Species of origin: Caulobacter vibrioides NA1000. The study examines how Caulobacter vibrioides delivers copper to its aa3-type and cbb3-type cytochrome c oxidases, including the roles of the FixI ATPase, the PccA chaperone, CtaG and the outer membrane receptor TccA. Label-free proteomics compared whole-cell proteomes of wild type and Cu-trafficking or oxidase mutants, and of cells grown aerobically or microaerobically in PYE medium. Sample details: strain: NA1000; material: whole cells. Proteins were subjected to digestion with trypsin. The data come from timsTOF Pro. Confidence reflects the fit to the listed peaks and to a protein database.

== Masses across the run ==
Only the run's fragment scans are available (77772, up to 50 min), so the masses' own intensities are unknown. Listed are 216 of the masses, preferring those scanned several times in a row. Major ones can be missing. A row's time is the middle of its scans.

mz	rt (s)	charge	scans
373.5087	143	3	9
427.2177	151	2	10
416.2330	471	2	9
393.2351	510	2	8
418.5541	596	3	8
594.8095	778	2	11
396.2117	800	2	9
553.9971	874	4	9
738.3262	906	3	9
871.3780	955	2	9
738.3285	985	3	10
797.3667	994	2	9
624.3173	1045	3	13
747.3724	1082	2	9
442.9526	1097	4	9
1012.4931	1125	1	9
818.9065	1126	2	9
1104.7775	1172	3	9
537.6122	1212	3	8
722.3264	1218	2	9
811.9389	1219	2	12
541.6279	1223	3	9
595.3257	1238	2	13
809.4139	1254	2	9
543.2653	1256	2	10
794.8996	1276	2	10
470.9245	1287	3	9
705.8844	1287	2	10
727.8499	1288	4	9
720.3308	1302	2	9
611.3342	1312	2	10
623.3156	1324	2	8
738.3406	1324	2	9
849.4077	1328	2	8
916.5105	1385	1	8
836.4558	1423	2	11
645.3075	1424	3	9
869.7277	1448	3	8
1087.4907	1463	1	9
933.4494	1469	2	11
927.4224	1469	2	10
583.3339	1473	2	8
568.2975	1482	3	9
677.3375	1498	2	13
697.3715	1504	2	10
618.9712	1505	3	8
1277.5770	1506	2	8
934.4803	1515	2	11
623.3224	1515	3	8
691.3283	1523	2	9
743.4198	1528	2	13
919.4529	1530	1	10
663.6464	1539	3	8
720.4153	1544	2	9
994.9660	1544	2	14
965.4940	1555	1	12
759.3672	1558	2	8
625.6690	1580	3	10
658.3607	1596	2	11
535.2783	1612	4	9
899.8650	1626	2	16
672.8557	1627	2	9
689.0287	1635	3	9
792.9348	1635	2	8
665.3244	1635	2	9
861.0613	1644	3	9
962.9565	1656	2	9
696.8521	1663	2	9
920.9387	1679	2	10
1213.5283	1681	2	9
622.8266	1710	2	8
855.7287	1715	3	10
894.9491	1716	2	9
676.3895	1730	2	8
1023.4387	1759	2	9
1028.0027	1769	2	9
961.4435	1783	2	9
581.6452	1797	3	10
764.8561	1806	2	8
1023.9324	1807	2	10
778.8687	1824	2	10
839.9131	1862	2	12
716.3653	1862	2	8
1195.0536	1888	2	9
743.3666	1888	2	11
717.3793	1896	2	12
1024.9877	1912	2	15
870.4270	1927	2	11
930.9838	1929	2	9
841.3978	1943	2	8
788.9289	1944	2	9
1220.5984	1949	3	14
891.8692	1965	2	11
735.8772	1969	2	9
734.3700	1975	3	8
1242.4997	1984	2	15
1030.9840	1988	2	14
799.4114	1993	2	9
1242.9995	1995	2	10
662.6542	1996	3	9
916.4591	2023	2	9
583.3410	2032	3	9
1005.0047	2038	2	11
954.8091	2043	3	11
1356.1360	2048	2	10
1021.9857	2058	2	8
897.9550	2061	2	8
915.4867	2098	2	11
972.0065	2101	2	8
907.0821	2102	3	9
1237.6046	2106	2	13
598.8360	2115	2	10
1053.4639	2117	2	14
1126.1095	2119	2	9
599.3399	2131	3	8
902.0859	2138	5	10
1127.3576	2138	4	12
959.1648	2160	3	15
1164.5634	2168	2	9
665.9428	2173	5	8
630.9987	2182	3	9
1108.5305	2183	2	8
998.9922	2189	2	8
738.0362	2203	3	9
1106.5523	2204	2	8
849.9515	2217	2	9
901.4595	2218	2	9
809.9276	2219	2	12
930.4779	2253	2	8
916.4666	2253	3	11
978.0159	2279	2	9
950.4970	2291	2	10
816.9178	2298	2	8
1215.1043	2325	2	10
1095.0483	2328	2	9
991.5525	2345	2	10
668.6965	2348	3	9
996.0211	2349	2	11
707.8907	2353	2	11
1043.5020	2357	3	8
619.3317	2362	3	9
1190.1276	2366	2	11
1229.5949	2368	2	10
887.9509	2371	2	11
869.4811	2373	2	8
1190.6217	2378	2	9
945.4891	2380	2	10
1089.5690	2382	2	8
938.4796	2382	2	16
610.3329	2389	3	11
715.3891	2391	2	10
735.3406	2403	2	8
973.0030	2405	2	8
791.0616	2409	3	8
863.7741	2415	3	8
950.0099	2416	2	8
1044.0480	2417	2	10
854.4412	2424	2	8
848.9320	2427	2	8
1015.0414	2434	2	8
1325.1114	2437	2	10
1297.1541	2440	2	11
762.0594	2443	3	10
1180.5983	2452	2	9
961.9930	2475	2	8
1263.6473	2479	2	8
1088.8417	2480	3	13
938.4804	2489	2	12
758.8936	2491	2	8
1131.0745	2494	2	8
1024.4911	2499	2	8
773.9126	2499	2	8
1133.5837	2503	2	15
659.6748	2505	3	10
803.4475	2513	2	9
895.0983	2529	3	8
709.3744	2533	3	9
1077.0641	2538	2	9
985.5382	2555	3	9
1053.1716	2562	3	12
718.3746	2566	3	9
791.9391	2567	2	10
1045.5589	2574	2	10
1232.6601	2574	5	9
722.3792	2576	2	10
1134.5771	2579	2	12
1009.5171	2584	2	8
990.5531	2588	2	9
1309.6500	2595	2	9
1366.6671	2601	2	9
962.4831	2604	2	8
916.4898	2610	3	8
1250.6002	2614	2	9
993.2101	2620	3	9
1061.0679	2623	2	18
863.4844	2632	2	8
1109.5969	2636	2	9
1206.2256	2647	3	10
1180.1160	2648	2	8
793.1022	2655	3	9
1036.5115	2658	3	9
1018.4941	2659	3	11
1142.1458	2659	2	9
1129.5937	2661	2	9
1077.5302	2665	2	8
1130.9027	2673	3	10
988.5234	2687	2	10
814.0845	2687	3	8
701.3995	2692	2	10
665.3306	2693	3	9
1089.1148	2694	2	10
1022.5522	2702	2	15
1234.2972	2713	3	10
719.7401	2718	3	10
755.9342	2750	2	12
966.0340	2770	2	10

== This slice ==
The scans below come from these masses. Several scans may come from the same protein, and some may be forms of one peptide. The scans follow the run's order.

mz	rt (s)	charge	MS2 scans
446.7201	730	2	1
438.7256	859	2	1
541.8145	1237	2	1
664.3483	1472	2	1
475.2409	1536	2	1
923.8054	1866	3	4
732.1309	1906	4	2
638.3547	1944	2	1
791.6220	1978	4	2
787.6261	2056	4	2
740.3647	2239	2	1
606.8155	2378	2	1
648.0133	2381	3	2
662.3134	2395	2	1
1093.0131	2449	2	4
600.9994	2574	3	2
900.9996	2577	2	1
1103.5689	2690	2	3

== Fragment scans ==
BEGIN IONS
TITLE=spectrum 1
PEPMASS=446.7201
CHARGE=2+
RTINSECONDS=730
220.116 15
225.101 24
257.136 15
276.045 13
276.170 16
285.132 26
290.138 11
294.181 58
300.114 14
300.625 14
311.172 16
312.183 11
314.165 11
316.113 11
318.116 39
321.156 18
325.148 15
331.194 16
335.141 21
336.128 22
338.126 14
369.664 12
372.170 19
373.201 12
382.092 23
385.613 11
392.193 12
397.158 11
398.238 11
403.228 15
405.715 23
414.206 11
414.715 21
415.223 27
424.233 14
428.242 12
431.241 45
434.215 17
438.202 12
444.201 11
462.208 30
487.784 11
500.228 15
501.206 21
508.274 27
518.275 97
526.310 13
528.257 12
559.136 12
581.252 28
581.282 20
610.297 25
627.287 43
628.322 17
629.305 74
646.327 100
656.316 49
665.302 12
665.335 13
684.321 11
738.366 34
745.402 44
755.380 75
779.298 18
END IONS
Candidate sequences:
1. M[Oxidation]VQSHFK [99%]
What each peak is: [(646.327, "y5+"), (518.275, "y4+"), (629.305, "y5-NH3+"), (294.181, "y2+"), (431.241, "y3+"), (745.402, "y6+"), (462.208, "b4+"), (581.252, "b5-H2O+"), (372.170, "int. SHF"), (628.322, "y5-H2O+"), (276.170, "y2-H2O+"), (311.172, "b3-CH4SO+"), (500.228, "int. QSHF"), (373.201, "y6++"), (438.202, "precursor-NH3++"), (414.206, "y3-NH3+")]

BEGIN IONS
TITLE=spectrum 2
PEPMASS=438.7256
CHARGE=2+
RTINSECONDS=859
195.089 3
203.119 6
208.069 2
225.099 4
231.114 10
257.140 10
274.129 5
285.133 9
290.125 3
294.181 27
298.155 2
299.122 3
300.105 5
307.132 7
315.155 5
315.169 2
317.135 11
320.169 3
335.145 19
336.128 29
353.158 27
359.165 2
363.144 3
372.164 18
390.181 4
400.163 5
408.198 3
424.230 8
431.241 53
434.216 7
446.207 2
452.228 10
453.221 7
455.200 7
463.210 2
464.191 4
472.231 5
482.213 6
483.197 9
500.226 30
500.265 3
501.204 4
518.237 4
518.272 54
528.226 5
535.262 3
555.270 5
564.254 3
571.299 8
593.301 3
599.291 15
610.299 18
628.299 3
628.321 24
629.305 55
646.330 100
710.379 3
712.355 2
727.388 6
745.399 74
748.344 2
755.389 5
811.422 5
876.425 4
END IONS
Relative to scan 1, this peptide measures about 15.99 Da lighter. Recurring here: that scan's y2+, y3+, y4+, y5+ and y6+.
Candidate sequences:
1. MVQSHFK [99%]
What each peak is: [(646.330, "y5+"), (745.399, "y6+"), (629.305, "y5-NH3+"), (518.272, "y4+"), (431.241, "y3+"), (500.226, "int. QSHF"), (294.181, "y2+"), (353.158, "int. QSH"), (628.321, "y5-H2O+"), (335.145, "int. QSH-H2O"), (372.164, "int. SHF"), (257.140, "int. HF-CO"), (231.114, "b2+"), (452.228, "int. VQSH"), (285.133, "int. HF"), (727.388, "y6-H2O+"), (203.119, "a2+"), (315.155, "y5-NH3++"), (225.099, "int. SH"), (500.265, "y4-H2O+"), (315.169, "int. VQS"), (446.207, "b4+")]

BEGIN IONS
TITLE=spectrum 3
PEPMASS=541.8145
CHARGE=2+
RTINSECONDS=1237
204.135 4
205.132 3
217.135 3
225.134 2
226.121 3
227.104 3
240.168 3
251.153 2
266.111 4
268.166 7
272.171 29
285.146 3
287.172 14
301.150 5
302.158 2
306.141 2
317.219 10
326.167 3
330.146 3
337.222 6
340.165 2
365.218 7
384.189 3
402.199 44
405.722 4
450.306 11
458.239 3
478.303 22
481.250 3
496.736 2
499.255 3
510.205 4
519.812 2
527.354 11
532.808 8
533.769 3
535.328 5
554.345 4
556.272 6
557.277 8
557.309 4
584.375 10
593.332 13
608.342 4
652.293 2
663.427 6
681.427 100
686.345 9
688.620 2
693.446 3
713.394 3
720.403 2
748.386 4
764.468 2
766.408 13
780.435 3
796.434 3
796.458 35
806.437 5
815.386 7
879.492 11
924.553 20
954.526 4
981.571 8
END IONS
Candidate sequences:
1. TGKDPGPLLGK [99%]
What each peak is: [(681.427, "y7+"), (402.199, "b4+"), (796.458, "y8+"), (478.303, "int. PGPLL"), (924.553, "y9+"), (287.172, "b3+"), (766.408, "b8+"), (879.492, "b9+"), (527.354, "y5+"), (317.219, "y3+"), (584.375, "y6+"), (532.808, "precursor-H2O++"), (981.571, "y10+"), (268.166, "int. GPL"), (365.218, "int. PGPL"), (556.272, "b6+"), (301.150, "int. GKD"), (204.135, "y2+"), (499.255, "b5+"), (384.189, "b4-H2O+")]

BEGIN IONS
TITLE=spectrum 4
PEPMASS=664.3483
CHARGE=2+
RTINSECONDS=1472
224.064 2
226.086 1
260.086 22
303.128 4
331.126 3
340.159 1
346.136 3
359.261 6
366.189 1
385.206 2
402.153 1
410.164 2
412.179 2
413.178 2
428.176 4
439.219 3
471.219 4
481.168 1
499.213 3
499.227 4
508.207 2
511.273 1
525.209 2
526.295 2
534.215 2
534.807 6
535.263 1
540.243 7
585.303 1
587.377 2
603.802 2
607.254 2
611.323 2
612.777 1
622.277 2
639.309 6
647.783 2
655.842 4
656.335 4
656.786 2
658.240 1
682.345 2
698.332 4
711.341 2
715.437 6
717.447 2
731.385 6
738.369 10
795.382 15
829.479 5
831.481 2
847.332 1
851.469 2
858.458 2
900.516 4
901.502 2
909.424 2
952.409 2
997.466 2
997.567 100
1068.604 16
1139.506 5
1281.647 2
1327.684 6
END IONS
Candidate sequences:
1. SGDAPANQEVVLK [99%]
What each peak is: [(997.567, "y9+"), (260.086, "b3+"), (1068.604, "y10+"), (540.243, "int. PANQE"), (639.309, "int. PANQEV"), (715.437, "y6+"), (534.807, "y10++"), (1327.684, "precursor+"), (359.261, "y3+"), (829.479, "y7+"), (471.219, "a6+"), (428.176, "b5+"), (655.842, "precursor-NH3++"), (900.516, "y8+"), (303.128, "a4+"), (331.126, "b4+"), (499.213, "b6+"), (410.164, "b5-H2O+"), (526.295, "y10-NH3++"), (587.377, "y5+"), (952.409, "b10-NH3+")]

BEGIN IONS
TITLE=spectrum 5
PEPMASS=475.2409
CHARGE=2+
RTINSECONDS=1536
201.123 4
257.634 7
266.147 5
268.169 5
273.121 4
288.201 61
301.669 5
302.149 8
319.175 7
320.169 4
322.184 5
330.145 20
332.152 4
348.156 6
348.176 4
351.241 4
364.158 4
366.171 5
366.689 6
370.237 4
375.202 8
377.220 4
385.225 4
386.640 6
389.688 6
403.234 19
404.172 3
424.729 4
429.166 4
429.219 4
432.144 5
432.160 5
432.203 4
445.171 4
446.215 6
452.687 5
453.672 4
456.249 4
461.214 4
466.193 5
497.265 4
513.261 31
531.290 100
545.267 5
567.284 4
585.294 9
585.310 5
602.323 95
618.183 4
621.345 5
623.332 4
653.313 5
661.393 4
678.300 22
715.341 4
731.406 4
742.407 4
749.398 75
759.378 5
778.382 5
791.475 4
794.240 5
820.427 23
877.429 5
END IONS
Candidate sequences:
1. EAFAQDLR [99%]
What each peak is: [(531.290, "y4+"), (602.323, "y5+"), (749.398, "y6+"), (288.201, "y2+"), (820.427, "y7+"), (330.145, "b3-H2O+"), (403.234, "y3+"), (585.294, "y5-NH3+"), (375.202, "y6++"), (257.634, "y4-NH3++"), (366.689, "y6-NH3++"), (348.156, "b3+"), (301.669, "y5++"), (266.147, "y4++"), (385.225, "y3-H2O+")]

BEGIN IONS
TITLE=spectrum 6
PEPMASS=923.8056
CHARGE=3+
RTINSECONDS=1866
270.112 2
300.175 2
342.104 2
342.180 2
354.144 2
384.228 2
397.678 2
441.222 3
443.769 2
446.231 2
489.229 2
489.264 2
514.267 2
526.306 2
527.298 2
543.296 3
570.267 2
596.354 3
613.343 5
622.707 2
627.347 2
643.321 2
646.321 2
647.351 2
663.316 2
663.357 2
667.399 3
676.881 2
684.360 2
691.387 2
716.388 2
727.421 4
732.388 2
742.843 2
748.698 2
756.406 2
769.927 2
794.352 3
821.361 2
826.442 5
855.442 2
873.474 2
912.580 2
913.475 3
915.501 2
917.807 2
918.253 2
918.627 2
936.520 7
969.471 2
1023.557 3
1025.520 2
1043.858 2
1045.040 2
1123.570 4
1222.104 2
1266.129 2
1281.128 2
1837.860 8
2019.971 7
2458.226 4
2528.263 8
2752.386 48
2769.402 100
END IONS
Candidate sequences:
1. QIAGGVHGLVPVGTTGETSTLSHEEHR [90%]
What each peak is: [(2769.402, "precursor+"), (1837.860, "y17+"), (2528.263, "y25+"), (2458.226, "b25+"), (794.352, "y6+"), (441.222, "y3+"), (663.357, "b7+"), (821.361, "y15++"), (663.316, "y11++"), (917.807, "precursor-H2O+++"), (1025.520, "y19++"), (397.678, "y6++"), (570.267, "y4+"), (915.501, "b10-NH3+"), (1045.040, "y20-H2O++"), (646.321, "b7-NH3+"), (526.306, "b6+")]

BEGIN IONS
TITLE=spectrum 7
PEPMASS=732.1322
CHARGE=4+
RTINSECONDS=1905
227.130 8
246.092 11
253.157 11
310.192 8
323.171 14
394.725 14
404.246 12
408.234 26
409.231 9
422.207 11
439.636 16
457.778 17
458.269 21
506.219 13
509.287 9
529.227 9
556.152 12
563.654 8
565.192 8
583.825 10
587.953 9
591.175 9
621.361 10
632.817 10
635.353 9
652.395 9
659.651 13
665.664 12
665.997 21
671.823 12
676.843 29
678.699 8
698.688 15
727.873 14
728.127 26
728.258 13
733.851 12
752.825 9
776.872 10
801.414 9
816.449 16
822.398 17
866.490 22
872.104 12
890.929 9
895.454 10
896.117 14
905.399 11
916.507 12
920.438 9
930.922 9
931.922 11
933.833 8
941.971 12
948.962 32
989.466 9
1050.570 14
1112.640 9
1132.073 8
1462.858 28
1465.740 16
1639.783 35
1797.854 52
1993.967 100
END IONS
Candidate sequences:
1. QIAGGVHGLVPVGTTGETSTLSHEEHRR [90%]
What each peak is: [(1993.967, "y18+"), (1797.854, "y16+"), (1639.783, "y14+"), (948.962, "y17++"), (676.843, "y11++"), (728.127, "precursor-NH3++++ M+1"), (408.234, "b9-H2O++"), (727.873, "precursor-NH3++++"), (895.454, "y26+++"), (635.353, "b14-NH3++"), (1132.073, "y21++")]

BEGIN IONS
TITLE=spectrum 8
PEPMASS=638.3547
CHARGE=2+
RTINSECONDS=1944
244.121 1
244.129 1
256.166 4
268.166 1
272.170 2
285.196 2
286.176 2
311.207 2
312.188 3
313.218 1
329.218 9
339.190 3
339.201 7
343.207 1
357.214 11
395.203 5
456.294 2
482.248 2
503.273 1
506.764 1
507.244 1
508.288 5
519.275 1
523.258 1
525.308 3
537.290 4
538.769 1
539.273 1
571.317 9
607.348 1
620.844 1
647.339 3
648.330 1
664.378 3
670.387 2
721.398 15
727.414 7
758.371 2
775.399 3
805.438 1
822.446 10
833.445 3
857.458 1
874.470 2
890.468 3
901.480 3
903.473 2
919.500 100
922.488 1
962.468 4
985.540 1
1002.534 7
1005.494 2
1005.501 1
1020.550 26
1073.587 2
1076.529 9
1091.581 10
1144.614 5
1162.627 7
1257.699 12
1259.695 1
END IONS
Candidate sequences:
1. IAATPTGGVLGYR [99%]
What each peak is: [(919.500, "y9+"), (1020.550, "y10+"), (721.398, "y7+"), (357.214, "b4+"), (822.446, "y8+"), (1091.581, "y11+"), (329.218, "a4+"), (1002.534, "y10-H2O+"), (1162.627, "y12+"), (339.201, "b4-H2O+"), (508.288, "y4+"), (395.203, "y3+"), (1144.614, "y12-H2O+"), (256.166, "b3+"), (537.290, "y11-H2O++"), (901.480, "y9-H2O+"), (664.378, "y6+"), (1073.587, "y11-H2O+"), (244.129, "int. AAT"), (607.348, "y5+")]
Probably mixed in: TVADYGVDIAPR (2+, m/z 638.83): y2+ 272.170, y3+ 343.207, y4+ 456.294, y5+ 571.317, y6+ 670.387, y7+ 727.414, y8+ 890.468, b10+ 1005.494, y9+ 1005.501

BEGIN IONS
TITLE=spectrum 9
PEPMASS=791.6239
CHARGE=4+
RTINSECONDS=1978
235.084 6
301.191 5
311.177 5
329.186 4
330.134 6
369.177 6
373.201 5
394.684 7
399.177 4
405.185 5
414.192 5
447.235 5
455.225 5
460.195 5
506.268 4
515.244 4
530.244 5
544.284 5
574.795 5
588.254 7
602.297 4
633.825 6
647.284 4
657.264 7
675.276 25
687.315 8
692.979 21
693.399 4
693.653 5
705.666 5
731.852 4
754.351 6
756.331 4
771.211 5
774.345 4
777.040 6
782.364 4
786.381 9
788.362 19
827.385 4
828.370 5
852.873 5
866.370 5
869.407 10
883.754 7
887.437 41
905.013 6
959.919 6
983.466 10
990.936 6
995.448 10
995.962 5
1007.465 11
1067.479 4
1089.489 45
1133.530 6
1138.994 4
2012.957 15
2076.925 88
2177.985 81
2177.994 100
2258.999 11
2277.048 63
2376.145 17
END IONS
Candidate sequences:
1. TVGADAC[Carbamidomethyl]LVVTPYYNRPSQEGM[Oxidation]YQHYK [90%]
What each peak is: [(2076.925, "y16+"), (2177.985, "y17+"), (2277.048, "y18+"), (1089.489, "y17++"), (887.437, "b9+"), (675.276, "b7+"), (692.979, "y16+++"), (788.362, "b8+"), (2376.145, "y19+"), (2258.999, "y18-H2O+"), (1007.465, "y8-CH4SO+"), (869.407, "b9-H2O+"), (883.754, "y21+++"), (657.264, "b7-H2O+"), (301.191, "a4+"), (311.177, "b4-H2O+"), (447.235, "y3+"), (647.284, "a7+"), (827.385, "y13++"), (329.186, "b4+"), (515.244, "b6+")]

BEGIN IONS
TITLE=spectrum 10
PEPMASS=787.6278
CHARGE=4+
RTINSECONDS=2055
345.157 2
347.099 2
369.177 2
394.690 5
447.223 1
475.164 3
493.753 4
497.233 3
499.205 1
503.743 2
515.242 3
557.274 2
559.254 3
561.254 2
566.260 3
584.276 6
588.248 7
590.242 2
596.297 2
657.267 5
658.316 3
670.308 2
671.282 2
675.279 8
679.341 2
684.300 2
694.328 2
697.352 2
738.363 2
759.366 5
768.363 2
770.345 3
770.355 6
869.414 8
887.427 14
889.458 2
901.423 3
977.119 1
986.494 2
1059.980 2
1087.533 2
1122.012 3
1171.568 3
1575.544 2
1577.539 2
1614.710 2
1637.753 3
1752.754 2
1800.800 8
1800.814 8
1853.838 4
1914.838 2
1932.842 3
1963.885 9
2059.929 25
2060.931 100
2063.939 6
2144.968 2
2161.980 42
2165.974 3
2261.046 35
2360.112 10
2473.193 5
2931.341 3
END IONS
Compared with scan 9, this peptide measures about 15.98 Da lighter. Recurring here: that scan's b6+, b7+ and b9+. Shifted by that mass: scan 9's y16+ to 2060.931, y17+ to 2161.980, y18+ to 2261.046, y19+ to 2360.112.
Candidate sequences:
1. TVGADAC[Carbamidomethyl]LVVTPYYNRPSQEGMYQHYK [90%]
What each peak is: [(2060.931, "y16+"), (2161.980, "y17+"), (2261.046, "y18+"), (887.427, "b9+"), (2360.112, "y19+"), (1963.885, "y15+"), (1800.814, "y14+"), (675.279, "b7+"), (869.414, "y6+"), (770.355, "b8-H2O+"), (2473.193, "y20+"), (657.267, "b7-H2O+"), (497.233, "b6-H2O+"), (1122.012, "y18-H2O++"), (515.242, "b6+"), (1637.753, "y13+"), (1171.568, "y19-H2O++"), (1087.533, "b11+"), (2144.968, "y17-NH3+"), (986.494, "b10+"), (738.363, "y5+"), (694.328, "int. PYYNR"), (684.300, "y11++"), (345.157, "int. AC[Carbamidomethyl]L")]

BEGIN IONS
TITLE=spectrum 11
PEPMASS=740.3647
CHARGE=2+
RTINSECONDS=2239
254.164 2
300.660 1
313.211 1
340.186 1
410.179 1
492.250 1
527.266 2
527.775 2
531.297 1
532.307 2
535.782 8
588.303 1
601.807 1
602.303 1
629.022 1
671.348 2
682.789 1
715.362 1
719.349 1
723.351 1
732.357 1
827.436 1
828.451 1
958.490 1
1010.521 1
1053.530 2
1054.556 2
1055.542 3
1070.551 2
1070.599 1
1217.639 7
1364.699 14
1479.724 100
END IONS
Candidate sequences:
1. DFFPEIAEAERR [90%]
What each peak is: [(1479.724, "precursor+"), (1364.699, "y11+"), (535.782, "y9++"), (1217.639, "y10+"), (527.266, "y9-NH3++"), (1053.530, "y9-NH3+"), (1070.551, "y9+"), (340.186, "int. PEI"), (827.436, "y7-NH3+"), (410.179, "b3+"), (531.297, "y4+"), (313.211, "y2-H2O+")]

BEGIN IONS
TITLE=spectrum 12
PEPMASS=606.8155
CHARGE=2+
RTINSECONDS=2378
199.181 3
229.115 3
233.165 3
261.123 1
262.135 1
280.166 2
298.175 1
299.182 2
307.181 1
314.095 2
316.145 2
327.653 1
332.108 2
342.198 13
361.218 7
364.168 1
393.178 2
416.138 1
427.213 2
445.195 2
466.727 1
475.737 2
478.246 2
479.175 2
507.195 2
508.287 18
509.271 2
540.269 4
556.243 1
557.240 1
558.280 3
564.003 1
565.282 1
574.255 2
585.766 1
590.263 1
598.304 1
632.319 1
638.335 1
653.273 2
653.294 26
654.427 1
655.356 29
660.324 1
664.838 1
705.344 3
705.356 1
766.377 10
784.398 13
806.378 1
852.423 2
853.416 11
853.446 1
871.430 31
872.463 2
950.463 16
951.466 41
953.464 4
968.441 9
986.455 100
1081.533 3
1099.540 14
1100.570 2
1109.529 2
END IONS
Candidate sequences:
1. LIDSEFFSVR [99%]
What each peak is: [(986.455, "y8+"), (871.430, "y7+"), (655.356, "y5+"), (508.287, "y4+"), (1099.540, "y9+"), (342.198, "b3+"), (784.398, "y6+"), (853.416, "y7-H2O+"), (968.441, "y8-H2O+"), (361.218, "y3+"), (540.269, "b5-H2O+"), (558.280, "b5+"), (199.181, "a2+"), (705.344, "b6+"), (1081.533, "y9-H2O+"), (332.108, "int. DSE"), (479.175, "int. DSEF"), (445.195, "int. IDSE"), (427.213, "y7-H2O++"), (314.095, "int. DSE-H2O"), (638.335, "y5-NH3+"), (598.304, "precursor-NH3++")]
Probably mixed in: FIPSLPYMDK (2+, m/z 605.81): y3+ 393.178, y4+ 556.243, y5+ 653.294, y6+ 766.377, y8+ 950.463

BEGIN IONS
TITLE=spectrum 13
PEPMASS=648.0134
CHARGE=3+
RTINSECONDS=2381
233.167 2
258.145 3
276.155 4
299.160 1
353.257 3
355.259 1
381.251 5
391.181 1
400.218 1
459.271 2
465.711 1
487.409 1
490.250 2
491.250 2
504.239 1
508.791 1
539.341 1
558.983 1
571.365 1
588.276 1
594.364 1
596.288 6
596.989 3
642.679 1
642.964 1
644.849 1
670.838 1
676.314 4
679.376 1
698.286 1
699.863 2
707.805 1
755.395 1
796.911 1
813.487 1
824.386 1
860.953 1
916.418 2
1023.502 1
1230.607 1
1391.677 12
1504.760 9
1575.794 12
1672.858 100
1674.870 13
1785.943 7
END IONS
Candidate sequences:
1. GVIPALVTPFRDGEVDEK [99%]
What each peak is: [(1672.858, "y15+"), (1575.794, "y14+"), (1391.677, "y12+"), (1504.760, "y13+"), (1785.943, "y16+"), (596.288, "y10++"), (381.251, "int. VIPA"), (276.155, "y2+"), (676.314, "y6+"), (258.145, "y2-H2O+"), (490.250, "y4+"), (465.711, "y8-NH3++"), (391.181, "y3+")]

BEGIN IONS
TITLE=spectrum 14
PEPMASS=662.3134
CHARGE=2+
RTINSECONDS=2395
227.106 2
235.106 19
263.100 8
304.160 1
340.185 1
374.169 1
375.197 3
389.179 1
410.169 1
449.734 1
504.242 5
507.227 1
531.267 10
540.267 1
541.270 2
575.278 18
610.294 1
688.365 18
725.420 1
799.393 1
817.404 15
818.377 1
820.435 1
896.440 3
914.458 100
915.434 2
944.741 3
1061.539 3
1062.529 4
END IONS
Against scan 11, this peptide measures about 156.10 Da lighter. The peaks in common include that scan's b3+. Moved by the same mass: that scan's y4+ to 375.197 (y3+ here), y9+ to 914.458 (y8+ here), y10+ to 1061.539 (y9+ here).
Candidate sequences:
1. DFFPEIAEAER [99%]
What each peak is: [(914.458, "y8+"), (235.106, "a2+"), (575.278, "y5+"), (688.365, "y6+"), (817.404, "y7+"), (531.267, "y9++"), (263.100, "b2+"), (504.242, "y4+"), (375.197, "y3+"), (1061.539, "y9+"), (896.440, "y8-H2O+"), (507.227, "b4+"), (540.267, "int. PEIAE"), (410.169, "b3+"), (799.393, "y7-H2O+"), (304.160, "y2+"), (374.169, "int. FPE"), (340.185, "int. PEI")]

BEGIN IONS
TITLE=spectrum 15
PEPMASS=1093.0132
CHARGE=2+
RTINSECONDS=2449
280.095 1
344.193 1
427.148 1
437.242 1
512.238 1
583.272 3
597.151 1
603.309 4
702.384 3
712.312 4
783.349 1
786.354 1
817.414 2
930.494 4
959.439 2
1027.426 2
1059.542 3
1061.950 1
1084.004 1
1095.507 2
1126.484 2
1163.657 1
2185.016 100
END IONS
Candidate sequences:
1. APVEDAEAEDVELDVEDIAR [99%]
What each peak is: [(2185.016, "precursor+"), (603.309, "y5+"), (712.312, "b7+"), (930.494, "y8+"), (702.384, "y6+"), (1059.542, "y9+"), (583.272, "b6+"), (817.414, "y7+"), (1126.484, "b11+"), (1027.426, "b10+"), (959.439, "y17++"), (512.238, "b5+"), (1084.004, "precursor-H2O++"), (783.349, "b8+")]

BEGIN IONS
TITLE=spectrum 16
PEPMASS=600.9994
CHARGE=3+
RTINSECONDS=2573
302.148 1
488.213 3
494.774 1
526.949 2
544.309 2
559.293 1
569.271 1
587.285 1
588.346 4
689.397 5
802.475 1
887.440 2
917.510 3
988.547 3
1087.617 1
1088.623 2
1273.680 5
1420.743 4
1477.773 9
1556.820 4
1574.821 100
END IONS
Candidate sequences:
1. LLPGFGEVADLTGLKDR [99%]
What each peak is: [(1574.821, "y15+"), (1477.773, "y14+"), (1273.680, "y12+"), (689.397, "y6+"), (1420.743, "y13+"), (588.346, "y5+"), (1556.820, "y15-H2O+"), (988.547, "y9+"), (917.510, "y8+"), (488.213, "int. PGFGE"), (544.309, "y10++"), (802.475, "y7+"), (494.774, "y9++"), (1087.617, "y10+"), (587.285, "int. PGFGEV")]

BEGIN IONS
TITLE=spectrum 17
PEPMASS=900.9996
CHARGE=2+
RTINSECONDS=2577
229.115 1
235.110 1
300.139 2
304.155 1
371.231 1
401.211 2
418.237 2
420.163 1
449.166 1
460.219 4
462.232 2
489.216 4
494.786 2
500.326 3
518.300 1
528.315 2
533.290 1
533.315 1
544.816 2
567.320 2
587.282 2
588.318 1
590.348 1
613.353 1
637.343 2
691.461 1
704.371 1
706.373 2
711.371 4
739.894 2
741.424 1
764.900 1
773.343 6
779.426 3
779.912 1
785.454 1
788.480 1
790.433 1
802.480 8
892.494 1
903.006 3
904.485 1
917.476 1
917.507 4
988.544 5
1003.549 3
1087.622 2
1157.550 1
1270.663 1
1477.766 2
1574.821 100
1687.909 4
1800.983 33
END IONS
The same neutral mass as scan 16, in a different charge state and at about the same time. The peaks in common include scan 16's y7+, y8+, y9+, y10+, y14+ and y15+.
Candidate sequences:
1. LLPGFGEVADLTGLKDR [99%]
What each peak is: [(1574.821, "y15+"), (1800.983, "precursor+"), (802.480, "y7+"), (988.544, "y9+"), (1687.909, "y16+"), (917.507, "y8+"), (500.326, "a5+"), (587.282, "int. PGFGEV"), (1087.622, "y10+"), (637.343, "y12++"), (528.315, "b5+"), (1477.766, "y14+"), (418.237, "y3+"), (401.211, "y3-NH3+"), (785.454, "y7-NH3+"), (1270.663, "b13+")]
Probably mixed in: DFEGFTVVVTGGSTGLGR (2+, m/z 899.95): b4+ 449.166, y8+ 704.371, y10+ 904.485, y11+ 1003.549

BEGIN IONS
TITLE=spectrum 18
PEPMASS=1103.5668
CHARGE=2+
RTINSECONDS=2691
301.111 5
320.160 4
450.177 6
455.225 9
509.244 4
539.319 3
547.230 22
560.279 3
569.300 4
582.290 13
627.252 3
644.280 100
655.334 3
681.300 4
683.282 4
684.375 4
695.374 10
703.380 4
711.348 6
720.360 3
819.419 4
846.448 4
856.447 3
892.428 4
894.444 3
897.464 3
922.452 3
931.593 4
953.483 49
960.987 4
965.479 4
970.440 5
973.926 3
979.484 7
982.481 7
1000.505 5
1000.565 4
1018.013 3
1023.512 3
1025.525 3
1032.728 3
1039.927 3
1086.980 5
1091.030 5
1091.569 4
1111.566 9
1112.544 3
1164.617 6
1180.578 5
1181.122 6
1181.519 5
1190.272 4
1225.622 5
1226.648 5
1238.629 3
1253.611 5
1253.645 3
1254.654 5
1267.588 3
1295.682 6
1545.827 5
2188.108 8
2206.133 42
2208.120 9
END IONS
Candidate sequences:
1. YVGYVLSEALSAPVLPPDC[Carbamidomethyl]R [99%]
What each peak is: [(644.280, "y5+"), (953.483, "y8+"), (2206.133, "precursor+"), (547.230, "y4+"), (582.290, "b5+"), (695.374, "b6+"), (1111.566, "y10+"), (982.481, "b9+"), (1295.682, "y12+"), (450.177, "y3+"), (1254.654, "b12+ M+1"), (320.160, "b3+"), (627.252, "y5-NH3+"), (1253.645, "b12+"), (856.447, "y7+")]

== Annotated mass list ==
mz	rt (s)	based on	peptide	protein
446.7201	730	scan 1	M[Oxidation]VQSHFK	dapA
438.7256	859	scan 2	MVQSHFK	dapA
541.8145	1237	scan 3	TGKDPGPLLGK	5-methylcytosine-specific restriction enzyme MRR (A0A0H3C4A5)
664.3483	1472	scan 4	SGDAPANQEVVLK	5-methylcytosine-specific restriction enzyme MRR (A0A0H3C4A5)
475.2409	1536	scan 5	EAFAQDLR	5-methylcytosine-specific restriction enzyme MRR (A0A0H3C4A5)
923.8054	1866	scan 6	QIAGGVHGLVPVGTTGETSTLSHEEHR	dapA
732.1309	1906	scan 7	QIAGGVHGLVPVGTTGETSTLSHEEHRR	dapA
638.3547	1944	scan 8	IAATPTGGVLGYR	NlpC/P60 family protein (A0A0H3CC60)
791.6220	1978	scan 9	TVGADAC[Carbamidomethyl]LVVTPYYNRPSQEGM[Oxidation]YQHYK	dapA
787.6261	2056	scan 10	TVGADAC[Carbamidomethyl]LVVTPYYNRPSQEGMYQHYK	dapA
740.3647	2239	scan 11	DFFPEIAEAERR	NlpC/P60 family protein (A0A0H3CC60)
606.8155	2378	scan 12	LIDSEFFSVR	5-methylcytosine-specific restriction enzyme MRR (A0A0H3C4A5)
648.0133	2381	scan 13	GVIPALVTPFRDGEVDEK	dapA
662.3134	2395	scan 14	DFFPEIAEAER	NlpC/P60 family protein (A0A0H3CC60)
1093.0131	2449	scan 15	APVEDAEAEDVELDVEDIAR	5-methylcytosine-specific restriction enzyme MRR (A0A0H3C4A5)
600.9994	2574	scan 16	LLPGFGEVADLTGLKDR	5-methylcytosine-specific restriction enzyme MRR (A0A0H3C4A5)
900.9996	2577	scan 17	LLPGFGEVADLTGLKDR	5-methylcytosine-specific restriction enzyme MRR (A0A0H3C4A5)
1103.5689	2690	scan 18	YVGYVLSEALSAPVLPPDC[Carbamidomethyl]R	NlpC/P60 family protein (A0A0H3CC60)

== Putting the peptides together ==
- Scans 1, 2, 6, 7, 9, 10 and 13: 5 peptides of 4-hydroxy-tetrahydrodipicolinate synthase (dapA, Q9A900). These scans cover residues 1-25, 34-61 and 97-123 of its 294 residues.
- Scans 3, 4, 5, 12, 15, 16 and 17: 6 peptides of 5-methylcytosine-specific restriction enzyme MRR (CCNA_00658, A0A0H3C4A5). These scans cover residues 25-41, 123-130, 157-167, 175-194, 258-270 and 298-307 of its 347 residues.
- Scans 8, 11, 14 and 18: 4 peptides of NlpC/P60 family protein (CCNA_03031, A0A0H3CC60). These scans cover residues 83-102, 212-223 and 265-277 of its 279 residues.